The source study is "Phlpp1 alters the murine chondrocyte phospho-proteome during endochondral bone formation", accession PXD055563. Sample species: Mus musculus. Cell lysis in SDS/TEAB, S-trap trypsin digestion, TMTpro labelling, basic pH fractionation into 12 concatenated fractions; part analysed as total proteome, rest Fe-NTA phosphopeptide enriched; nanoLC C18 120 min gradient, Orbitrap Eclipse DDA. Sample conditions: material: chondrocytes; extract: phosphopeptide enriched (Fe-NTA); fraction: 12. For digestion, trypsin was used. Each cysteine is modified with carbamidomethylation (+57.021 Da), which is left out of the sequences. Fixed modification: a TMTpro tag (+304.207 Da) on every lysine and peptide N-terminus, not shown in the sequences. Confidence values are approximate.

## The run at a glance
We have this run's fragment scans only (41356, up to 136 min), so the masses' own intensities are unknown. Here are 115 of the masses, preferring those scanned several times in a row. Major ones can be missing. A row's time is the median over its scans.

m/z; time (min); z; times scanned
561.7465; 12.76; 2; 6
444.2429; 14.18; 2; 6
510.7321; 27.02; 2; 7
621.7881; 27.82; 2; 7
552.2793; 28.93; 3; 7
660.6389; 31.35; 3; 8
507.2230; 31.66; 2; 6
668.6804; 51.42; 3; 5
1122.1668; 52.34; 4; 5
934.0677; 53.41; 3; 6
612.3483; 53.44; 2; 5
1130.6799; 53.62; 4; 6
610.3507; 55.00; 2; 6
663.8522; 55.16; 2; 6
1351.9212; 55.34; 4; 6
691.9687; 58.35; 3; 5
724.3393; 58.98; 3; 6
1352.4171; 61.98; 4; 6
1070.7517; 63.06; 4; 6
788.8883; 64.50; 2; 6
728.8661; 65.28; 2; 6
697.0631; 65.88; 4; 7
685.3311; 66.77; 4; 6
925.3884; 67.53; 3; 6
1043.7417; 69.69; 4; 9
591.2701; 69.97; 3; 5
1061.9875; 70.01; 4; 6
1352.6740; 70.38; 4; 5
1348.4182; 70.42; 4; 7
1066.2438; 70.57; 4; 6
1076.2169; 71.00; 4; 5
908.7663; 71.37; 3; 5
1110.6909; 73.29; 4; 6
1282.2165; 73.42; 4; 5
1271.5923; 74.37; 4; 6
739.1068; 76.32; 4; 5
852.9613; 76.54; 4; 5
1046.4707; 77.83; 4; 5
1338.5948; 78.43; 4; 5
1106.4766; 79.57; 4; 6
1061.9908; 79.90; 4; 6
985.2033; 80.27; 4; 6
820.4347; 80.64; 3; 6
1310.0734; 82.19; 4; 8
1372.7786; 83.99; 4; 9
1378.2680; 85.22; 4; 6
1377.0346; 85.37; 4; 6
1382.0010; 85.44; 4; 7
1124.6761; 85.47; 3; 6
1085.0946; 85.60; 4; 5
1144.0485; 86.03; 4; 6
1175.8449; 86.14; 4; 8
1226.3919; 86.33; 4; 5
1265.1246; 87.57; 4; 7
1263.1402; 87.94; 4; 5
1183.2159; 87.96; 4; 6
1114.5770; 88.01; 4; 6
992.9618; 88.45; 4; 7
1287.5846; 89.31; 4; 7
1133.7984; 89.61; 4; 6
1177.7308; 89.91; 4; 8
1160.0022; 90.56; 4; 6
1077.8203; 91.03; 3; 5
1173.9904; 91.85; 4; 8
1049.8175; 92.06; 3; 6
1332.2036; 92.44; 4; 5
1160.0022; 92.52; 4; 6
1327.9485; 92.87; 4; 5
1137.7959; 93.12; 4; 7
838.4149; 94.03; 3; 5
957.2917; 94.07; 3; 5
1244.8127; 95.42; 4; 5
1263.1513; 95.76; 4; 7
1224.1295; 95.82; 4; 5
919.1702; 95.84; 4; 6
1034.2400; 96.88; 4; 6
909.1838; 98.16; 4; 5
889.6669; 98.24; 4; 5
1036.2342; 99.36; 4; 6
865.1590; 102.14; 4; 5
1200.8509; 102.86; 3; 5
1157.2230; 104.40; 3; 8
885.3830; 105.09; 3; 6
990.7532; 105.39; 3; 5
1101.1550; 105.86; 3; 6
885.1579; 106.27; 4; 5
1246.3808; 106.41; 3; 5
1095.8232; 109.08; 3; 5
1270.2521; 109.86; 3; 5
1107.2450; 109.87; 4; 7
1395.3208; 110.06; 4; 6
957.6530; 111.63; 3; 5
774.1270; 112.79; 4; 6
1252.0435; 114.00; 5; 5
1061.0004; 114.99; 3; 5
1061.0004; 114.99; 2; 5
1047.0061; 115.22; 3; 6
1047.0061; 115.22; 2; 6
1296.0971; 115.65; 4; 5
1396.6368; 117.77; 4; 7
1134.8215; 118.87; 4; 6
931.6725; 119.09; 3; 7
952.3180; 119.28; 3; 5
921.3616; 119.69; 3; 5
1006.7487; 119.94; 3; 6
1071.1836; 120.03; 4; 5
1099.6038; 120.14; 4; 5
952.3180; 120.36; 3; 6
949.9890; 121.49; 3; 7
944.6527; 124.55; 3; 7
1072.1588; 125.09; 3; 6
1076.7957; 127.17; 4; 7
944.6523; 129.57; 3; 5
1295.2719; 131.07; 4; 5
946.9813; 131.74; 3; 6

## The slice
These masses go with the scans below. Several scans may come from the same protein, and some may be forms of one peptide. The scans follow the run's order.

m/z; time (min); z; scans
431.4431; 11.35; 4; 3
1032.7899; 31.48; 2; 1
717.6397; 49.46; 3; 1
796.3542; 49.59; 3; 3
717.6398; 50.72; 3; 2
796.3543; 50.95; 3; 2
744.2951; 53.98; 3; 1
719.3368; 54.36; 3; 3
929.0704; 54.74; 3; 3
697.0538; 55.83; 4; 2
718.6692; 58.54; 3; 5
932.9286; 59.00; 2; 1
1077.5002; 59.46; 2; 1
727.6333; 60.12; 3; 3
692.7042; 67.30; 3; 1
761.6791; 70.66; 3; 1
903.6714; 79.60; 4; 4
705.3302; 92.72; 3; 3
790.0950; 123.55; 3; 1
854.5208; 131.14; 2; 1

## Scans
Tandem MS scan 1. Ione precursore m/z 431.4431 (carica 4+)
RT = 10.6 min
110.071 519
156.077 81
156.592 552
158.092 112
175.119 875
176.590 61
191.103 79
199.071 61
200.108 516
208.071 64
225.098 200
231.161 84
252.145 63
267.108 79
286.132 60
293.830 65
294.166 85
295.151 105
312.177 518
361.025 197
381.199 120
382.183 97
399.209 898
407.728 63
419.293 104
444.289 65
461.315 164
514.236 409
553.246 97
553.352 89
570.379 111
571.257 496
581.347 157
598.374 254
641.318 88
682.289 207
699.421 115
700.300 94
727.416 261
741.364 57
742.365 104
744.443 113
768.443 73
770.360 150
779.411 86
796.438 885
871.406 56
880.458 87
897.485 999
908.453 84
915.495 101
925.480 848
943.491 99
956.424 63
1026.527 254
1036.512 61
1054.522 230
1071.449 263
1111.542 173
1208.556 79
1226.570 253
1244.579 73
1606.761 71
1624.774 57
Annotation: y1 (175.119); y2 (312.177); y2^2 (156.592); y3 (399.209); y3^2 (200.108); y4 (514.236); y5 (571.257); y5^2 (286.132); y6 (700.300); b1 (461.315); b1^2 (231.161); b2 (598.374); b3 (727.416); y1-NH3 (158.092); y2-H2O (294.166); y2-NH3 (295.151); y3-H2O (381.199); y3-NH3 (382.183); y3-H2O^2 (191.103); y5-H2O (553.246); y6-H2O (682.289); b2-NH3 (581.347); b4-H3PO4 (796.438); b5-H3PO4 (925.480); b6-H3PO4 (1054.522); b7-H3PO4 (1111.542); b8-H3PO4 (1226.570); a2 (570.379); a3 (699.421); internal SH (225.098); internal HE (267.108); H immonium (110.071)
Possible peptides:
* RHES[+79.9663]EEGDSHR (0.99)
Protein: Pre-mRNA 3'-end-processing factor FIP1 (Fip1l1, Q9D824)

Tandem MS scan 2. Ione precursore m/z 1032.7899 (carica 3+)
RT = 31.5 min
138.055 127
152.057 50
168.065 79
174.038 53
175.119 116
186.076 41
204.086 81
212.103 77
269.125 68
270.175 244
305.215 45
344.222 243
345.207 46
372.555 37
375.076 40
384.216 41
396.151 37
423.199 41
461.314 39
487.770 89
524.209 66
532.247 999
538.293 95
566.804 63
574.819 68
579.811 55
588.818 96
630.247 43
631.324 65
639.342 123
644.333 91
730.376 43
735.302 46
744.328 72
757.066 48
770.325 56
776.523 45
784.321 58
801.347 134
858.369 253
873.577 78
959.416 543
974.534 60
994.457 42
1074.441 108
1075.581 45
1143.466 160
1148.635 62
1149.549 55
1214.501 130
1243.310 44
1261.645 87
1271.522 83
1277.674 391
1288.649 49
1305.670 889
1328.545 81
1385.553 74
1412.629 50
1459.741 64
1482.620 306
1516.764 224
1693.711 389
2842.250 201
Annotation: y1 (175.119); y6 (532.247); y8 (744.328); y9 (801.347); y10 (858.369); y11 (959.416); y12 (1074.441); b1 (461.314); b5 (974.534); b5^2 (487.770); b6 (1075.581); b6^2 (538.293); b7^2 (588.818); b8 (1305.670); b10 (1459.741); b10^2 (730.376); b11 (1516.764); y7-NH3 (630.247); y9-NH3 (784.321); y13-H3PO4 (1143.466); y14-H3PO4 (1214.501); y15-H3PO4 (1271.522); y16-H3PO4 (1328.545); y17-H3PO4 (1385.553); y18-H3PO4 (1482.620); y19-H3PO4^2 (770.325); y21-H3PO4 (1693.711); b7-H2O^2 (579.811); b8-NH3 (1288.649); b8-H2O^2 (644.333); b28-H3PO4^2 (1412.629); a8 (1277.674); internal PGG (212.103); internal GGPG (269.125); internal PGGPGG (423.199); whole tag (305.215)
Possible peptides:
* RQQQETTEPGGPGGGAS[+79.9663]DTGGPDGGGGER (0.99)
Protein: E3 ubiquitin-protein ligase RING1 (Ring1, O35730)

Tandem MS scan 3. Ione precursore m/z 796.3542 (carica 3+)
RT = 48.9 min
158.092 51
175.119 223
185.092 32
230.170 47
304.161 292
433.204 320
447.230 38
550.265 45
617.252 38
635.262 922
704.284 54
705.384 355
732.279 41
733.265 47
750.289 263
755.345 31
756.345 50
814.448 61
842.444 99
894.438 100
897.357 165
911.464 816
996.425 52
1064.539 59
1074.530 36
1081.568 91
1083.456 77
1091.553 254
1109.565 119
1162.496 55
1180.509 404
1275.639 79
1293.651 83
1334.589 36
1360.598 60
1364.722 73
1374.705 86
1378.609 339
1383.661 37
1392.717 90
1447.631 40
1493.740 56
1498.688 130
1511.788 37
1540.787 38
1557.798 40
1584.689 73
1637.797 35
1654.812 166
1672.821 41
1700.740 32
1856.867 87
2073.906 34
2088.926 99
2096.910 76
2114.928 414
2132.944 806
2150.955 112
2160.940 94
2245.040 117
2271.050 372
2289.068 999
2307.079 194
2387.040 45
Annotation: y1 (175.119); y2 (304.161); y3 (433.204); y5 (635.262); y6 (750.289); y7 (897.357); y8 (996.425); b3 (705.384); b4 (842.444); y1-NH3 (158.092); y5-H2O (617.252); y6-H2O (732.279); y6-NH3 (733.265); y10-H3PO4 (1162.496); y12-H3PO4 (1360.598); y13-H3PO4 (1447.631); y14-H3PO4 (1584.689); b5-H2O (911.464); b7-H2O (1109.565); b9-H3PO4 (1293.651); b10-H3PO4 (1392.717); b12-H3PO4 (1654.812); b14-H3PO4 (1856.867); a4 (814.448); prec (2387.040); internal SP (185.092)
Possible peptides:
* ERDHSPTPS[+79.9663]VFN[+0.9840]SDEER (0.90)
Protein: Pre-mRNA 3'-end-processing factor FIP1 (Fip1l1, Q9D824)

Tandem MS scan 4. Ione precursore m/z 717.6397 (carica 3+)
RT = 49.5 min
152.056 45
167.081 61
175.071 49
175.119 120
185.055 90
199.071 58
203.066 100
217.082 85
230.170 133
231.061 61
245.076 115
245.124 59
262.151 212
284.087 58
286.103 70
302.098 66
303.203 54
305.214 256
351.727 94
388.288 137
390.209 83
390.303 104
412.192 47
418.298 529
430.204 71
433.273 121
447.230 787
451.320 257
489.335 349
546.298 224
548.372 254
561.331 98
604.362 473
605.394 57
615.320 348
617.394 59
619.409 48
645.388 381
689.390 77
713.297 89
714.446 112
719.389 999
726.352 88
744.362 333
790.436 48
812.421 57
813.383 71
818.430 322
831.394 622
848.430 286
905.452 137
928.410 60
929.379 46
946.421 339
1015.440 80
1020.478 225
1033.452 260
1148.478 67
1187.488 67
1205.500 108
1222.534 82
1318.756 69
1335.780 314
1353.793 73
Annotation: y1 (175.119); y2 (262.151); y3 (390.209); y4 (447.230); y5 (546.298); y6 (713.297); y8 (929.379); b1 (418.298); b2 (489.335); b3 (604.362); b4 (719.389); b5 (848.430); b6 (905.452); b7 (1020.478); b9 (1222.534); y2-NH3 (245.124); y4-NH3 (430.204); y6-H3PO4 (615.320); y7-H3PO4 (744.362); y8-H3PO4 (831.394); y9-H3PO4 (946.421); y10-H3PO4 (1033.452); y11-H3PO4 (1148.478); y12-H3PO4 (1205.500); a1 (390.303); internal DS-CO (175.071); internal DS-H2O (185.055); internal SE-H2O (199.071); internal DS (203.066); internal SE (217.082); internal DD (231.061); internal DE (245.076); internal ADD (302.098); whole tag (305.214)
Possible peptides:
* LADDEGDSDSES[+79.9663]VGQSR (0.99)
Protein: Tyrosine-protein kinase BAZ1B (Baz1b, Q9Z277)

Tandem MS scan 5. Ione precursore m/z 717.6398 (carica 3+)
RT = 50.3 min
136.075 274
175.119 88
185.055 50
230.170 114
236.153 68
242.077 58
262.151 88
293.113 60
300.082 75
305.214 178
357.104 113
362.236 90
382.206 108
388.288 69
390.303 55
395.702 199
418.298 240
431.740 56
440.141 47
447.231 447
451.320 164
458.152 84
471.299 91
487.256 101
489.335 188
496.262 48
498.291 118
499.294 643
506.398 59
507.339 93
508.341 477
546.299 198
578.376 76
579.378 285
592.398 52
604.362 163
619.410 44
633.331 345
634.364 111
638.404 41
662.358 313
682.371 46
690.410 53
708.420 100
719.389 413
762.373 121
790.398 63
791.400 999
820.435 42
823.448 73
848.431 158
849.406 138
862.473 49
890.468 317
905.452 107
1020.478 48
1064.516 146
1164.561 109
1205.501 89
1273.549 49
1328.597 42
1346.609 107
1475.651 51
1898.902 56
The same precursor as scan 4. A modification may sit on another residue here, which would move the fragments between the two sites. Shared peaks include that scan's b4, b5, b6, b7, y1, y2, y4 and y5.
Annotation: y1 (175.119); y2 (262.151); y4 (447.231); y5 (546.299); y6 (633.331); y7 (762.373); y8 (849.406); b1 (418.298); b2 (489.335); b3 (604.362); b4 (719.389); b5 (848.431); b6 (905.452); b7 (1020.478); y12-H3PO4 (1205.501); a1 (390.303); a5 (820.435); whole tag (305.214)
Possible peptides:
* LADDEGDS[+79.9663]DSESVGQSR (0.98)
Protein: Tyrosine-protein kinase BAZ1B (Baz1b, Q9Z277)

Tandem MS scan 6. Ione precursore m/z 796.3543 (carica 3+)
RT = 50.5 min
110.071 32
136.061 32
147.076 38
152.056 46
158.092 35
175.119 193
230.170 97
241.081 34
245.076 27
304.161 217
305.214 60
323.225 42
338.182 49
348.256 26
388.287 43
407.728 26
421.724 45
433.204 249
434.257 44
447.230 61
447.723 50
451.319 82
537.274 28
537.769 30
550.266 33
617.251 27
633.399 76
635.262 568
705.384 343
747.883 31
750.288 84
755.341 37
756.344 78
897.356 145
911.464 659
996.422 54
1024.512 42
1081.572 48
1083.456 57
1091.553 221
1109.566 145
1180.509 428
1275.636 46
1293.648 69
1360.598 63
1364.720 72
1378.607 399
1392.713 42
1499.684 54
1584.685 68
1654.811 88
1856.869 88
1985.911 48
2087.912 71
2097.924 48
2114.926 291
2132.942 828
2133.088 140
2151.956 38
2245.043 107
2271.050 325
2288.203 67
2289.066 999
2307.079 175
The same precursor as scan 3, but 2 min later. A modification may sit on another residue here, which would move the fragments between the two sites. The peaks in common include that scan's b3, y1, y2 and y3.
Annotation: y1 (175.119); y2 (304.161); y3 (433.204); b1 (434.257); b3 (705.384); b4^2 (421.724); y1-NH3 (158.092); y5-H3PO4 (617.251); y12-H3PO4 (1360.598); y14-H3PO4 (1584.685); b5-H2O (911.464); b7-H2O (1109.566); b9-H2O (1293.648); b10-H2O (1392.713); b12-H2O (1654.811); b14-H3PO4 (1856.869); b15-H3PO4 (1985.911); H immonium (110.071); whole tag (305.214)
Possible peptides:
* ERDHSPTPSVFN[+0.9840]S[+79.9663]DEER (0.80)
Protein: Pre-mRNA 3'-end-processing factor FIP1 (Fip1l1, Q9D824), if the peptide is right

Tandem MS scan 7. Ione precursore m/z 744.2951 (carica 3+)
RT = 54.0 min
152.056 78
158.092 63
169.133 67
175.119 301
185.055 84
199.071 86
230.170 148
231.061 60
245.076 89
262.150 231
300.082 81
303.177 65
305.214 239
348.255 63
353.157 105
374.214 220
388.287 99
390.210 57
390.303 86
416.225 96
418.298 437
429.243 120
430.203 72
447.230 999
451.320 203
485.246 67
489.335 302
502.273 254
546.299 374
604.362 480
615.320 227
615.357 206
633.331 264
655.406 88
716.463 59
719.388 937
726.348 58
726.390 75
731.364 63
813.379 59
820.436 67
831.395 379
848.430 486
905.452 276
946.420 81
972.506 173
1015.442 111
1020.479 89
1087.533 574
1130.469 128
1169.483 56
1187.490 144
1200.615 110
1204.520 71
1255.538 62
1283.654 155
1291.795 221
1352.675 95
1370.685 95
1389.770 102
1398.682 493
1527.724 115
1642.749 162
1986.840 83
Against scan 5, this peptide measures about 79.97 Da heavier. The peaks in common include scan 5's b5, b6, b7, y1, y2, y4, y5 and y6.
Annotation: y1 (175.119); y2 (262.150); y3 (390.210); y4 (447.230); y5 (546.299); y6 (633.331); b1 (418.298); b2 (489.335); b3 (604.362); b4 (719.388); b5 (848.430); b6 (905.452); b7 (1020.479); y1-NH3 (158.092); y4-NH3 (430.203); y6-H2O (615.320); y8-H3PO4 (831.395); y9-H3PO4 (946.420); b9-H3PO4 (1204.520); a1 (390.303); a5 (820.436); internal DD (231.061); internal DE (245.076); whole tag (305.214)
Possible peptides:
* LADDEGDS[+79.9663]DS[+79.9663]ESVGQSR (0.75)
* LADDEGDS[+79.9663]DSES[+79.9663]VGQSR (0.25)
The doubt is over which residue is modified.
Protein: Tyrosine-protein kinase BAZ1B (Baz1b, Q9Z277)

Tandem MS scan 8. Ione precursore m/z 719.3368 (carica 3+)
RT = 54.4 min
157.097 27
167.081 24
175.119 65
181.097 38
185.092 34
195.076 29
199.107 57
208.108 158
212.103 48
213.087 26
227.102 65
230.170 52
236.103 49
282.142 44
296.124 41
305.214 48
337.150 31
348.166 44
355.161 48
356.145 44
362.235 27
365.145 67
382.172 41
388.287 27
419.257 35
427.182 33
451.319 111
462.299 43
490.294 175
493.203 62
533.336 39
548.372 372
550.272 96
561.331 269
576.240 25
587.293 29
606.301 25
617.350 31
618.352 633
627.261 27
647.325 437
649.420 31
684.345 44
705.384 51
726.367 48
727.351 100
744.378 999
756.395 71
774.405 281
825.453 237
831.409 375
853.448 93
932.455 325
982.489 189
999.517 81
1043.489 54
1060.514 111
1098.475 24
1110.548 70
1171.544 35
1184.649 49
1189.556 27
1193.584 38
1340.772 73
Annotation: y1 (175.119); b1 (362.235); b2 (419.257); b3 (490.294); b4 (561.331); b5 (618.352); b6 (705.384); b9 (1098.475); y3-NH3^2 (208.108); b7-H3PO4 (774.405); a3 (462.299); a4 (533.336); internal PGG (212.103); internal SPP (282.142); internal PEQ-H2O (337.150); internal PEQ (355.161); whole tag (305.214)
Possible peptides:
* GGAAGSS[+79.9663]PEQTSPPGGAWR at M+2 (0.45)
* GGAAGSSPEQTS[+79.9663]PPGGAWR at M+2 (0.15)
The doubt is over which residue is modified.
Protein: non-specific serine/threonine protein kinase (Mapkapk2, A0A4P3APB9), if the peptide is right

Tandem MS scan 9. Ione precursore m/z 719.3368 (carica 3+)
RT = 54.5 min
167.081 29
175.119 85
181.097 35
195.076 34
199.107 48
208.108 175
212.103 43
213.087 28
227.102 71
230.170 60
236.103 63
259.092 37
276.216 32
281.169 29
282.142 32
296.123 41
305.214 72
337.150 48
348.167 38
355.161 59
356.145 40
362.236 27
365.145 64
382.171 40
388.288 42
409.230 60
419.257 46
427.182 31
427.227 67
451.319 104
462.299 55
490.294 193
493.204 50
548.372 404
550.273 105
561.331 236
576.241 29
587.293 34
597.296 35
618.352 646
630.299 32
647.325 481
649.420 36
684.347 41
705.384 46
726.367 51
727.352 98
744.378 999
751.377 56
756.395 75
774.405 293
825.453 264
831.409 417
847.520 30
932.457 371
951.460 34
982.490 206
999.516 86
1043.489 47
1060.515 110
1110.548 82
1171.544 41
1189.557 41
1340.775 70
Annotation: y1 (175.119); b1 (362.236); b2 (419.257); b3 (490.294); b4 (561.331); b5 (618.352); b6 (705.384); y3-NH3^2 (208.108); b7-H2O (774.405); a3 (462.299); internal PGG (212.103); internal PEQ-H2O (337.150); internal PEQ (355.161); whole tag (305.214)
Possible peptides:
* GGAAGSSPEQTS[+79.9663]PPGGAWR at M+2 (0.40)
* GGAAGSS[+79.9663]PEQTSPPGGAWR at M+2 (0.20)
The doubt is over which residue is modified.
Protein: non-specific serine/threonine protein kinase (Mapkapk2, A0A4P3APB9), if the peptide is right

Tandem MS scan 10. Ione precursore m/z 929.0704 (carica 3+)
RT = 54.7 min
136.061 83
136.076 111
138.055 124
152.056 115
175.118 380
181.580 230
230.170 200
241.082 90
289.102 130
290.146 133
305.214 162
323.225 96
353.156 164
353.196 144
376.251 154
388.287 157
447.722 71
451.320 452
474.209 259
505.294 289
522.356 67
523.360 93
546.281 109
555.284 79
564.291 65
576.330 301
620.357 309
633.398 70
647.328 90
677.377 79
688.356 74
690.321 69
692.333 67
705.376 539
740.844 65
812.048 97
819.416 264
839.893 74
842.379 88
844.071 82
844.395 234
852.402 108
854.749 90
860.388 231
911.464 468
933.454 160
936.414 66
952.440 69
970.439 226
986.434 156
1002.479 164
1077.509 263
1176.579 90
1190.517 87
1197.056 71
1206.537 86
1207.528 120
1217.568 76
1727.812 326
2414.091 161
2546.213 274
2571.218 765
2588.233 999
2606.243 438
Annotation: y1 (175.118); b3 (705.376); b3^2 (353.196); b7 (1207.528); y7-H3PO4 (936.414); y12-H3PO4^2 (740.844); y14-H3PO4^2 (839.893); b3-NH3 (688.356); b5-H3PO4 (911.464); b7-NH3 (1190.517); b7-H3PO4^2 (555.284); b9-H3PO4^2 (647.328); a3 (677.377); Y immonium (136.076); whole tag (305.214)
Possible peptides:
* ERDHS[+79.9663]PTPSVFNS[+79.9663]DEERYR (0.85)
Protein: Pre-mRNA 3'-end-processing factor FIP1 (Fip1l1, Q9D824)

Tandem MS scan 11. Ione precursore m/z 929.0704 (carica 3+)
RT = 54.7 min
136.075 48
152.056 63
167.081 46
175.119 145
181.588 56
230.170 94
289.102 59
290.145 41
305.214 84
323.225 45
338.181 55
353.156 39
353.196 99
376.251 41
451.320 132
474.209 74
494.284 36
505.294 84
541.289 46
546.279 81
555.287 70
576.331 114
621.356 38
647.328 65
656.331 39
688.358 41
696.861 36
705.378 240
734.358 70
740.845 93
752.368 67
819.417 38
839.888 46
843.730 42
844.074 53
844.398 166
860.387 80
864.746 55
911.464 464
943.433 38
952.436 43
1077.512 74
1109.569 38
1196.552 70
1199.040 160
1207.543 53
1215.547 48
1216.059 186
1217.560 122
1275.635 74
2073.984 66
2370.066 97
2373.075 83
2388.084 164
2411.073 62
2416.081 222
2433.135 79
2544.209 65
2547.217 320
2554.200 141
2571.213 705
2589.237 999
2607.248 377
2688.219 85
The same precursor as scan 10 and at about the same time. Shared peaks include scan 10's b3, b3^2, b7 and y1.
Annotation: y1 (175.119); y2 (338.181); y3 (494.284); y5 (752.368); b3 (705.378); b3^2 (353.196); b7 (1207.543); y5-H2O (734.358); y12-H3PO4^2 (740.845); y14-H3PO4^2 (839.888); b3-NH3 (688.358); b5-H3PO4 (911.464); b7-H3PO4 (1109.569); b7-H3PO4^2 (555.287); b9-H3PO4^2 (647.328); b10-H3PO4^2 (696.861); Y immonium (136.075); whole tag (305.214)
Possible peptides:
* ERDHS[+79.9663]PTPSVFNS[+79.9663]DEERYR (0.85)
* ERDHS[+79.9663]PTPS[+79.9663]VFNSDEERYR (0.05)
* ERDHSPT[+79.9663]PSVFNS[+79.9663]DEERYR (0.05)
The doubt is over which residue is modified.
Protein: Pre-mRNA 3'-end-processing factor FIP1 (Fip1l1, Q9D824)

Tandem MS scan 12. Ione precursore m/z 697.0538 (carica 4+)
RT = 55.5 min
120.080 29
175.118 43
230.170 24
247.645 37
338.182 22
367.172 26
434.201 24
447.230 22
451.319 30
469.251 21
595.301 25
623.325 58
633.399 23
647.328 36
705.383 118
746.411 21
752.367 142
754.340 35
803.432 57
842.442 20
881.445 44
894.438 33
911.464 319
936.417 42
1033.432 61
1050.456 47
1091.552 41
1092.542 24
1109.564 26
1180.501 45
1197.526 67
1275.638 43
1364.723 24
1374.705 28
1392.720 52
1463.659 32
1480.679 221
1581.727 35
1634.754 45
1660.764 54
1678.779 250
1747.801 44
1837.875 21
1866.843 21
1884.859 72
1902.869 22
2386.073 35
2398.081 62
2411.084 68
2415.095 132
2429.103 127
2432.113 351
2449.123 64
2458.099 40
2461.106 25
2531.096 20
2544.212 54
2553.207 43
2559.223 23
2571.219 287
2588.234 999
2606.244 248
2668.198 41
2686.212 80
Same neutral mass as scan 11, in a different charge state. Shared peaks include that scan's b3, y1, y2 and y5.
Annotation: y1 (175.118); y2 (338.182); y3^2 (247.645); y4 (623.325); y5 (752.367); y6^2 (434.201); b3 (705.383); b4 (842.442); y7-H3PO4 (936.417); y8-H3PO4 (1050.456); y9-H3PO4 (1197.526); y12-H3PO4 (1480.679); y13-H3PO4 (1581.727); y14-H3PO4 (1678.779); b5-H3PO4 (911.464); b7-H3PO4 (1109.564); b9-H3PO4^2 (647.328); b10-H3PO4 (1392.720); F immonium (120.080)
Possible peptides:
* ERDHS[+79.9663]PTPSVFNS[+79.9663]DEERYR (0.98)
Protein: Pre-mRNA 3'-end-processing factor FIP1 (Fip1l1, Q9D824)

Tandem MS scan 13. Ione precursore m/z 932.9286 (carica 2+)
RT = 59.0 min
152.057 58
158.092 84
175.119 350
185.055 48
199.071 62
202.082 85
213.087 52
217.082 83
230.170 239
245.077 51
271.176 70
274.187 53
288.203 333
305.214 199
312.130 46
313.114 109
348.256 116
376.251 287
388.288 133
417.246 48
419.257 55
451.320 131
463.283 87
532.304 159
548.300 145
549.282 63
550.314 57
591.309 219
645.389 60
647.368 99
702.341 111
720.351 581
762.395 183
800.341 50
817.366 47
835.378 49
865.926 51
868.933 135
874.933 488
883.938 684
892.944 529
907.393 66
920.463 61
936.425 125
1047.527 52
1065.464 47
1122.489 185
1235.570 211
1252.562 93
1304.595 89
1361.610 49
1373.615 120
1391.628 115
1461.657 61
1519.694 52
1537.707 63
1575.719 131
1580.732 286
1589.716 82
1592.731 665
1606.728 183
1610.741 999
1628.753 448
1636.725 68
Annotation: y1 (175.119); y2 (288.203); y3 (417.246); y5 (591.309); y6 (720.351); y7 (835.378); y8 (936.425); y9 (1065.464); y10 (1122.489); y11 (1235.570); b1 (376.251); b2 (463.283); y1-NH3 (158.092); y2-NH3 (271.176); y6-H2O (702.341); y7-H2O (817.366); y12-H3PO4 (1304.595); y13-H3PO4 (1391.628); b3-H3PO4 (532.304); b4-H3PO4 (645.389); b8-H3PO4 (1047.527); a1 (348.256); prec-H3PO4^2 (883.938); internal TD-H2O (199.071); internal TD (217.082); internal DE (245.077); whole tag (305.214)
Possible peptides:
* ASS[+79.9663]LGETDESSELR (0.99)
Protein: Serine/threonine-protein kinase N2 (Pkn2, Q8BWW9)

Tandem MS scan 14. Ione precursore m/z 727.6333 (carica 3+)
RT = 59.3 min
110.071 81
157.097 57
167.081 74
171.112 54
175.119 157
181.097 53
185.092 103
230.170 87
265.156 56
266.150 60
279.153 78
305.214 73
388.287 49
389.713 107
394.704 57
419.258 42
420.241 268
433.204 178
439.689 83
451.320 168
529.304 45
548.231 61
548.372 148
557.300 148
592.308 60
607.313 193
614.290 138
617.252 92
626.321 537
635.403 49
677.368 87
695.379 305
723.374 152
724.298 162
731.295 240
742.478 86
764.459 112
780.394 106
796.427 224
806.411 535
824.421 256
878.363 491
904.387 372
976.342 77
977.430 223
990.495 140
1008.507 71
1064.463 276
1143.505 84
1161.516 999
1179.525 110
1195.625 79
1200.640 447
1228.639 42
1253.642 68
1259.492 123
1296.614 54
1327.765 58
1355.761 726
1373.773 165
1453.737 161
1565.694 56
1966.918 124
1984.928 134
Annotation: y1 (175.119); y3 (433.204); y4 (548.231); y7 (976.342); y10 (1259.492); b1 (420.241); b2 (557.300); b2^2 (279.153); b3 (724.298); y5-H3PO4 (617.252); y6-H3PO4 (731.295); y7-H3PO4 (878.363); y7-H3PO4^2 (439.689); y8-H3PO4 (977.430); y9-H3PO4 (1064.463); y10-H3PO4 (1161.516); b3-H3PO4 (626.321); b4-H3PO4 (723.374); b5-H3PO4 (824.421); b5-H2O (904.387); b7-H3PO4 (1008.507); a2 (529.304); internal PS-CO (157.097); internal PS-H2O (167.081); internal PS (185.092); H immonium (110.071); whole tag (305.214)
Possible peptides:
* DHS[+79.9663]PTPSVFNS[+79.9663]DEER (0.99)
Protein: Pre-mRNA 3'-end-processing factor FIP1 (Fip1l1, Q9D824)

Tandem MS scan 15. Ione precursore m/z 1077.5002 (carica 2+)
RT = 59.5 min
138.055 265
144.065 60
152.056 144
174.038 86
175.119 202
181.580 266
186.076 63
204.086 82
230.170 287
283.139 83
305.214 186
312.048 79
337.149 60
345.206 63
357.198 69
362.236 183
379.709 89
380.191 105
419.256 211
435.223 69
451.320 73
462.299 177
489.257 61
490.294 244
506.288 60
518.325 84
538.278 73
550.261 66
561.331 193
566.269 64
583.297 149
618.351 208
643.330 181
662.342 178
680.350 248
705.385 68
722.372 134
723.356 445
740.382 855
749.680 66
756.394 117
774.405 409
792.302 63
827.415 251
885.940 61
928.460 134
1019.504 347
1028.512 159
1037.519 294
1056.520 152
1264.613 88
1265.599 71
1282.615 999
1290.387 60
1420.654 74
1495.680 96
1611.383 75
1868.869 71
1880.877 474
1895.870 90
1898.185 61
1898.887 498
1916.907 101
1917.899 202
Annotation: y1 (175.119); y4 (489.257); y6 (643.330); y7 (740.382); y8 (827.415); y9 (928.460); y10 (1056.520); y12 (1282.615); b1 (362.236); b2 (419.256); b3 (490.294); b4 (561.331); b5 (618.351); b6 (705.385); y7-NH3 (723.356); y12-H2O (1264.613); y12-NH3 (1265.599); y15-H3PO4 (1495.680); b7-H3PO4 (774.405); a3 (462.299); prec-H3PO4^2 (1028.512); internal PGGA (283.139); internal PPGGA (380.191); internal PPGGAW (566.269); whole tag (305.214)
Possible peptides:
* GGAAGSS[+79.9663]PEQTSPPGGAWR (0.99)
Protein: non-specific serine/threonine protein kinase (Mapkapk2, A0A4P3APB9)

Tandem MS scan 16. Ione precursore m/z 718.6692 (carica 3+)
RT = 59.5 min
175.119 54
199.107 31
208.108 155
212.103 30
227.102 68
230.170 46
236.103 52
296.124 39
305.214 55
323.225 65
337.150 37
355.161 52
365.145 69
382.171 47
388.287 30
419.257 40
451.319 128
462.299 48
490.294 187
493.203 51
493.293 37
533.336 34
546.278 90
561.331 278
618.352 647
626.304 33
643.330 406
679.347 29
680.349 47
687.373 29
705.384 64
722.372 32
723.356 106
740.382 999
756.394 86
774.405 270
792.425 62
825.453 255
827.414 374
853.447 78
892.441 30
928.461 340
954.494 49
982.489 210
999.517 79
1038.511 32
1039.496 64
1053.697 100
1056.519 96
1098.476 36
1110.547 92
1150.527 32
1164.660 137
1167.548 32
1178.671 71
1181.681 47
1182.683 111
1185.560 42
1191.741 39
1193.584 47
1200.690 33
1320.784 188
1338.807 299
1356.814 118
The same neutral mass as scan 15, in a different charge state and at about the same time. Recurring here: scan 15's b5, b6, y1, y6, y7, y8, y9 and y10.
Annotation: y1 (175.119); y5 (546.278); y6 (643.330); y7 (740.382); y8 (827.414); y9 (928.461); y10 (1056.519); y11 (1185.560); b2 (419.257); b3 (490.294); b4 (561.331); b5 (618.352); b6 (705.384); b9 (1098.476); y3-NH3^2 (208.108); y6-NH3 (626.304); y7-NH3 (723.356); y10-H2O (1038.511); y10-NH3 (1039.496); y11-H2O (1167.548); b6-H2O (687.373); b7-H3PO4 (774.405); a3 (462.299); a4 (533.336); internal PE-CO (199.107); internal PGG (212.103); internal PE (227.102); internal PEQ-H2O (337.150); internal PEQ (355.161); whole tag (305.214)
Possible peptides:
* GGAAGSS[+79.9663]PEQTSPPGGAWR (0.98)
Protein: non-specific serine/threonine protein kinase (Mapkapk2, A0A4P3APB9)

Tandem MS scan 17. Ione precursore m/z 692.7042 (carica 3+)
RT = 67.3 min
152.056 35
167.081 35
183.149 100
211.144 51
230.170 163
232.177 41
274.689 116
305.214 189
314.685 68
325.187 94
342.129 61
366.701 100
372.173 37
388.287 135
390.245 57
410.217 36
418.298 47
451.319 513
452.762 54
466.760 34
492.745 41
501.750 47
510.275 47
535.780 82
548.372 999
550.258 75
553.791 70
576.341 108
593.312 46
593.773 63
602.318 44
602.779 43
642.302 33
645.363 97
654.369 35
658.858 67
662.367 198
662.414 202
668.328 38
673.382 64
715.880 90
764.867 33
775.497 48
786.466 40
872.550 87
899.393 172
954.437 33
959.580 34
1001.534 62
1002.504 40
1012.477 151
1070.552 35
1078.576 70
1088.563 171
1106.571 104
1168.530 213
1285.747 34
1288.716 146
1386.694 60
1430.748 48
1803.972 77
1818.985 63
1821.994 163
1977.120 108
Annotation: y1 (451.319); y2 (548.372); y2^2 (274.689); y3 (662.414); y4 (775.497); y5 (872.550); y6 (959.580); b2 (576.341); b3^2 (372.173); b8^2 (602.779); b11^2 (764.867); b3-H3PO4 (645.363); b4-H3PO4^2 (366.701); b5-H2O (899.393); b5-H3PO4^2 (410.217); b6-H2O (1012.477); b6-H3PO4^2 (466.760); b7-H3PO4^2 (510.275); b7-H2O^2 (550.258); b8-H3PO4 (1106.571); b8-H3PO4^2 (553.791); b8-H2O^2 (593.773); b9-H3PO4^2 (602.318); b9-H2O^2 (642.302); b10-H3PO4^2 (658.858); b11-H3PO4 (1430.748); b11-H3PO4^2 (715.880); internal PL-CO (183.149); internal PL (211.144); internal PLN (325.187); whole tag (305.214)
Possible peptides:
* RDS[+79.9663]SSLSSPLNPK (0.90)
* RDSS[+79.9663]SLSSPLNPK (0.05)
The doubt is over which residue is modified.
Protein: Tyrosine-protein kinase BAZ1B (Baz1b, Q9Z277)

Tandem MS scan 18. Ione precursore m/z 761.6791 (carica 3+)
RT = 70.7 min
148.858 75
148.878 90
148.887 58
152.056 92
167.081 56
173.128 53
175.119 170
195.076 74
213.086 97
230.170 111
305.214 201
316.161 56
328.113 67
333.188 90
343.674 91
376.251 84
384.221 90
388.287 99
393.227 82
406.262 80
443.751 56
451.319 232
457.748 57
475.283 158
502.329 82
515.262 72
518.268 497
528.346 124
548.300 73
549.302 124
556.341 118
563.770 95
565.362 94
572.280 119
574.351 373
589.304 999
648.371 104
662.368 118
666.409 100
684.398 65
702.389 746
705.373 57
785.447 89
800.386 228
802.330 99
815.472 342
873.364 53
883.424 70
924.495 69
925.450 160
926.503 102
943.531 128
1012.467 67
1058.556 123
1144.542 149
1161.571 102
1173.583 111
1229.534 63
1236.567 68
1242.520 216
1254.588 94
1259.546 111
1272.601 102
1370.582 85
Annotation: y1 (175.119); y3 (333.188); y5 (518.268); y6 (589.304); y7 (702.389); y8 (815.472); y9 (943.531); y10 (1058.556); y11 (1173.583); b1 (406.262); b4 (800.386); y3-NH3 (316.161); y6-NH3 (572.280); y9-NH3 (926.503); b2-H3PO4 (475.283); b3-H3PO4 (574.351); b5-H3PO4 (883.424); b6-H3PO4 (1012.467); b8-H3PO4 (1242.520); b9-H3PO4 (1370.582); whole tag (305.214)
Possible peptides:
* TS[+79.9663]VQT[+79.9663]EDDQLIAGQSAR (0.98)
Protein: Catenin alpha-1 (Ctnna1, P26231) (or a close relative)

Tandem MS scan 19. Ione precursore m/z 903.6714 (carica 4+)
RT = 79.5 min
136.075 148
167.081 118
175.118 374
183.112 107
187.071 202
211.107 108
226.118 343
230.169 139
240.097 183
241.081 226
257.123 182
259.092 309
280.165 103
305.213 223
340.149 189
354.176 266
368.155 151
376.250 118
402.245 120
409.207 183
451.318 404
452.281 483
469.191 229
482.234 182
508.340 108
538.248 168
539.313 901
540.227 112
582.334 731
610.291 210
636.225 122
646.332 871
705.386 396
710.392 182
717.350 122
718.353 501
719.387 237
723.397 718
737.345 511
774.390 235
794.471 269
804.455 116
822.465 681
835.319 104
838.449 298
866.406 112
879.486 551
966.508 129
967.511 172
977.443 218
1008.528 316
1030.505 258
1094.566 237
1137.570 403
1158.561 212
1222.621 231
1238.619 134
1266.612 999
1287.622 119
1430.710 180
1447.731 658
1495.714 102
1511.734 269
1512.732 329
Annotation: y1 (175.118); y3 (402.245); y5 (646.332); y6 (774.390); y8 (1030.505); y9 (1158.561); y12 (1511.734); b1 (452.281); b2 (539.313); b4 (723.397); b5 (822.465); b6 (879.486); b7 (1008.528); b8 (1137.570); b9 (1266.612); y5-CH4SO (582.334); y6-CH4SO (710.392); y7-CH4SO (838.449); y8-CH4SO (966.508); y9-CH4SO (1094.566); y10-CH4SO (1222.621); y12-CH4SO (1447.731); b4-H2O (705.386); b5-H2O (804.455); a5 (794.471); a9 (1238.619); internal GE (187.071); internal QP (226.118); internal EE-H2O (241.081); internal QQ (257.123); internal EE (259.092); internal QPQ (354.176); internal QPQQ (482.234); internal PQQQQ (610.291); internal PS[+79.9663]LEE (636.225); whole tag (305.213); y12 M+1 (1512.732)
Possible peptides:
* FSPSVGEEEPS[+79.9663]LEEAQPQQQQQQPM[+15.9949]NIR (0.95)
Protein: Nik-related protein kinase (Nrk, Q9R0G8)

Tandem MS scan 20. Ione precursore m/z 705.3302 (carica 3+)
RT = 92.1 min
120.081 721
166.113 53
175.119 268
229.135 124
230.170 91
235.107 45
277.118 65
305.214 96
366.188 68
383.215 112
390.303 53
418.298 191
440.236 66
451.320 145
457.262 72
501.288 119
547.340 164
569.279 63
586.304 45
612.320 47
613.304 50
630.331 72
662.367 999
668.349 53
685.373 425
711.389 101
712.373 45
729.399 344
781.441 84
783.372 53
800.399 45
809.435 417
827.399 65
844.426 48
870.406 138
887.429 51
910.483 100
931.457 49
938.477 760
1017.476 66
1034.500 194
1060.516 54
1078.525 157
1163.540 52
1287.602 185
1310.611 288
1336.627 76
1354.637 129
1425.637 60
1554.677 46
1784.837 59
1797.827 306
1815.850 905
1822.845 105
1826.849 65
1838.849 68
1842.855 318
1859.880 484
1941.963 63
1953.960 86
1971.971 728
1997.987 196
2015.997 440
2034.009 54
Annotation: y1 (175.119); y2^2 (166.113); b1 (418.298); b2 (547.340); b3 (662.367); b4 (809.435); b5 (938.477); b8 (1287.602); y4-H3PO4 (501.288); y5-H3PO4 (630.331); y6-H3PO4 (729.399); y7-H3PO4 (844.426); y8-H3PO4 (931.457); y9-H3PO4 (1078.525); y11-H3PO4 (1354.637); a1 (390.303); a4 (781.441); a5 (910.483); internal FS (235.107); internal FE (277.118); F immonium (120.081); whole tag (305.214)
Possible peptides:
* LEDFEFSDVETS[+79.9663]RR (0.80)
* LEDFEFSDVET[+79.9663]SRR (0.20)
The doubt is over which residue is modified.
Protein: Nik-related protein kinase (Nrk, Q9R0G8)

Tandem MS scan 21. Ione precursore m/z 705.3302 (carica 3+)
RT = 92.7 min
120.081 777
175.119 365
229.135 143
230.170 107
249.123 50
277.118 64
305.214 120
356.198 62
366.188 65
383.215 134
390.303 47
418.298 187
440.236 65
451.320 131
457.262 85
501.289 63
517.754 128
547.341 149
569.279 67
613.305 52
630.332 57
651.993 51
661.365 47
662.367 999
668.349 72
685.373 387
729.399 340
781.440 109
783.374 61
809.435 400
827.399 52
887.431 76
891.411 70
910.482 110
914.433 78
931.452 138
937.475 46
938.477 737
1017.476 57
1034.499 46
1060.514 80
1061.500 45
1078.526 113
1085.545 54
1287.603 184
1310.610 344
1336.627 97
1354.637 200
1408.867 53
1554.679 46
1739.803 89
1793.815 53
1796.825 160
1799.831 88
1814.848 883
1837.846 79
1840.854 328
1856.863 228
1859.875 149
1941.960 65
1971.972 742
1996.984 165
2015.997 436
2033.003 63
Annotation: y1 (175.119); b1 (418.298); b2 (547.341); b3 (662.367); b4 (809.435); b5 (938.477); b6 (1085.545); b8 (1287.603); y4-H3PO4 (501.289); y5-H3PO4 (630.332); y6-H3PO4 (729.399); y8-H3PO4 (931.452); y9-H3PO4 (1078.526); y11-H3PO4 (1354.637); a1 (390.303); a4 (781.440); a5 (910.482); internal FE-CO (249.123); internal FE (277.118); F immonium (120.081); whole tag (305.214)
Possible peptides:
* LEDFEFSDVETS[+79.9663]RR (0.65)
* LEDFEFSDVET[+79.9663]SRR (0.35)
The doubt is over which residue is modified.
Protein: Nik-related protein kinase (Nrk, Q9R0G8)

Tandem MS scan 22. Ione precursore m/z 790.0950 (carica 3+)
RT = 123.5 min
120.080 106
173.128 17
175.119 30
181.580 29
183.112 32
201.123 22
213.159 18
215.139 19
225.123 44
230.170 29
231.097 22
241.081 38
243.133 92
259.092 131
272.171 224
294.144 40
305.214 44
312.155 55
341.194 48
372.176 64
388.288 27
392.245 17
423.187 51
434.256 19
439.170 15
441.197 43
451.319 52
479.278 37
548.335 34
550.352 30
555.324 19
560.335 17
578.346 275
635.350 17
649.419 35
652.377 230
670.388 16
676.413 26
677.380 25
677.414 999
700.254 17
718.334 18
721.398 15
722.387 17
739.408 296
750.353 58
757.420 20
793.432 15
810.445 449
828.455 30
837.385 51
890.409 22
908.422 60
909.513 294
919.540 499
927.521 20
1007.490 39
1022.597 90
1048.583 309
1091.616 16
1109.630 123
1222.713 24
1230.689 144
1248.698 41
Annotation: y1 (175.119); y2 (272.171); y3 (439.170); y6 (750.353); y7 (837.385); y8 (908.422); y9 (1007.490); b1 (392.245); b2 (479.278); b3 (578.346); b4 (677.414); b6 (919.540); b7 (1048.583); b9 (1248.698); y3-H3PO4 (341.194); y5-H3PO4 (555.324); y6-H3PO4 (652.377); y7-H3PO4 (739.408); y8-H3PO4 (810.445); y8-H2O (890.409); y9-H3PO4 (909.513); y10-H3PO4 (1022.597); y11-H3PO4 (1109.630); y12-H3PO4 (1222.713); b3-H2O (560.335); b9-H2O (1230.689); a3 (550.352); a4 (649.419); internal LS-CO (173.128); internal LS-H2O (183.112); internal LS (201.123); internal VI (213.159); internal TL (215.139); internal IE-H2O (225.123); internal EE-CO (231.097); internal EE-H2O (241.081); internal IE (243.133); internal EE (259.092); internal IEE (372.176); whole tag (305.214)
Possible peptides:
* SSVVIEELSLVASPTLS[+79.9663]PR (0.99)
Protein: Serine/threonine-protein kinase N2 (Pkn2, Q8BWW9)

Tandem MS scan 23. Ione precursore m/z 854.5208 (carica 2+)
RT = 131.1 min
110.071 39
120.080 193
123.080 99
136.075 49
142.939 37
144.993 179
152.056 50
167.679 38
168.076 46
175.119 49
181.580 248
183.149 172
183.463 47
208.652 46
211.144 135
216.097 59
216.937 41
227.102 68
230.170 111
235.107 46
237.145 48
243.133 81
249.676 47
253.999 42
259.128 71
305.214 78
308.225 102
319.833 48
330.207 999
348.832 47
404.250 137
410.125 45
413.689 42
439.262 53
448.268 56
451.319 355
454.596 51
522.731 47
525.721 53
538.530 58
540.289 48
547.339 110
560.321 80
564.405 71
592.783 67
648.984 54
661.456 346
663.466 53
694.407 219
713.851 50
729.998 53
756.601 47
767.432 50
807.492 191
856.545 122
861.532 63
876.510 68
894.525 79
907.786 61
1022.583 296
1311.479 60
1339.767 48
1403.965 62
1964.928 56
Annotation: none
Possible peptides: no peptide assigned
Part of the spectrum fits: EIFLSQPILLELEAPLK, 3+, precursor 854.52. Ions: y1 (451.319); b2 (547.339); y2 (564.405); y3 (661.456); b3 (694.407); b4 (807.492); y5 (861.532); b5 (894.525); b6 (1022.583)

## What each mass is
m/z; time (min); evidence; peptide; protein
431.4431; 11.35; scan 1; RHES[+79.9663]EEGDSHR; Fip1l1
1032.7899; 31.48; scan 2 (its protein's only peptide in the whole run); RQQQETTEPGGPGGGAS[+79.9663]DTGGPDGGGGER; Ring1 (rests on one peptide)
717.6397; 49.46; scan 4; LADDEGDSDSES[+79.9663]VGQSR; Baz1b
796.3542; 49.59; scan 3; ERDHSPTPS[+79.9663]VFN[+0.9840]SDEER; Fip1l1
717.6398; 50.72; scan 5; LADDEGDS[+79.9663]DSESVGQSR; Baz1b
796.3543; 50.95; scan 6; ERDHSPTPSVFN[+0.9840]S[+79.9663]DEER (uncertain); Fip1l1, if the peptide is right
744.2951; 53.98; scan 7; LADDEGDS[+79.9663]DS[+79.9663]ESVGQSR (site uncertain); Baz1b
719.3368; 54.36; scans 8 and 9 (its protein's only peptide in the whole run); GGAAGSS[+79.9663]PEQTSPPGGAWR at M+2 (only a guess); Mapkapk2, if the peptide is right (rests on one peptide)
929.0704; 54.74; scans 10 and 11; ERDHS[+79.9663]PTPSVFNS[+79.9663]DEERYR (site uncertain); Fip1l1
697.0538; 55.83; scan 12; ERDHS[+79.9663]PTPSVFNS[+79.9663]DEERYR; Fip1l1
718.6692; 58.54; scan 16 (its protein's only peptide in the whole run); GGAAGSS[+79.9663]PEQTSPPGGAWR; Mapkapk2 (rests on one peptide)
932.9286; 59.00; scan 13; ASS[+79.9663]LGETDESSELR; Pkn2
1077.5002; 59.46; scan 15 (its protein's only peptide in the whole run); GGAAGSS[+79.9663]PEQTSPPGGAWR; Mapkapk2 (rests on one peptide)
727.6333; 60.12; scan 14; DHS[+79.9663]PTPSVFNS[+79.9663]DEER; Fip1l1
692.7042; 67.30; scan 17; RDS[+79.9663]SSLSSPLNPK (site uncertain); Baz1b
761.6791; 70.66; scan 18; TS[+79.9663]VQT[+79.9663]EDDQLIAGQSAR; Ctnna1 (or a close relative)
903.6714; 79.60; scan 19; FSPSVGEEEPS[+79.9663]LEEAQPQQQQQQPM[+15.9949]NIR; Nrk
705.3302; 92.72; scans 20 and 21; LEDFEFSDVETS[+79.9663]RR (site uncertain); Nrk
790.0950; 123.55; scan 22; SSVVIEELSLVASPTLS[+79.9663]PR; Pkn2
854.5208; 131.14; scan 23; unlabelled; -

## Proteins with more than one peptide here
- Scans 1, 3, 10, 11, 12 and 14: 4 peptides of Pre-mRNA 3'-end-processing factor FIP1 (Fip1l1, Q9D824). These scans cover residues 475-493 and 538-548 of its 581 residues. Scan 6 may belong here too.
- Scans 4, 5, 7 and 17: 2 peptides of Tyrosine-protein kinase BAZ1B (Baz1b, Q9Z277). These scans cover residues 323-335 and 1457-1473 of its 1479 residues.
- Scans 13 and 22: 2 peptides of Serine/threonine-protein kinase N2 (Pkn2, Q8BWW9). These scans cover residues 289-307 and 580-593 of its 983 residues.
- Scans 19, 20 and 21: 2 peptides of Nik-related protein kinase (Nrk, Q9R0G8). These scans cover residues 703-716 and 791-818 of its 1455 residues.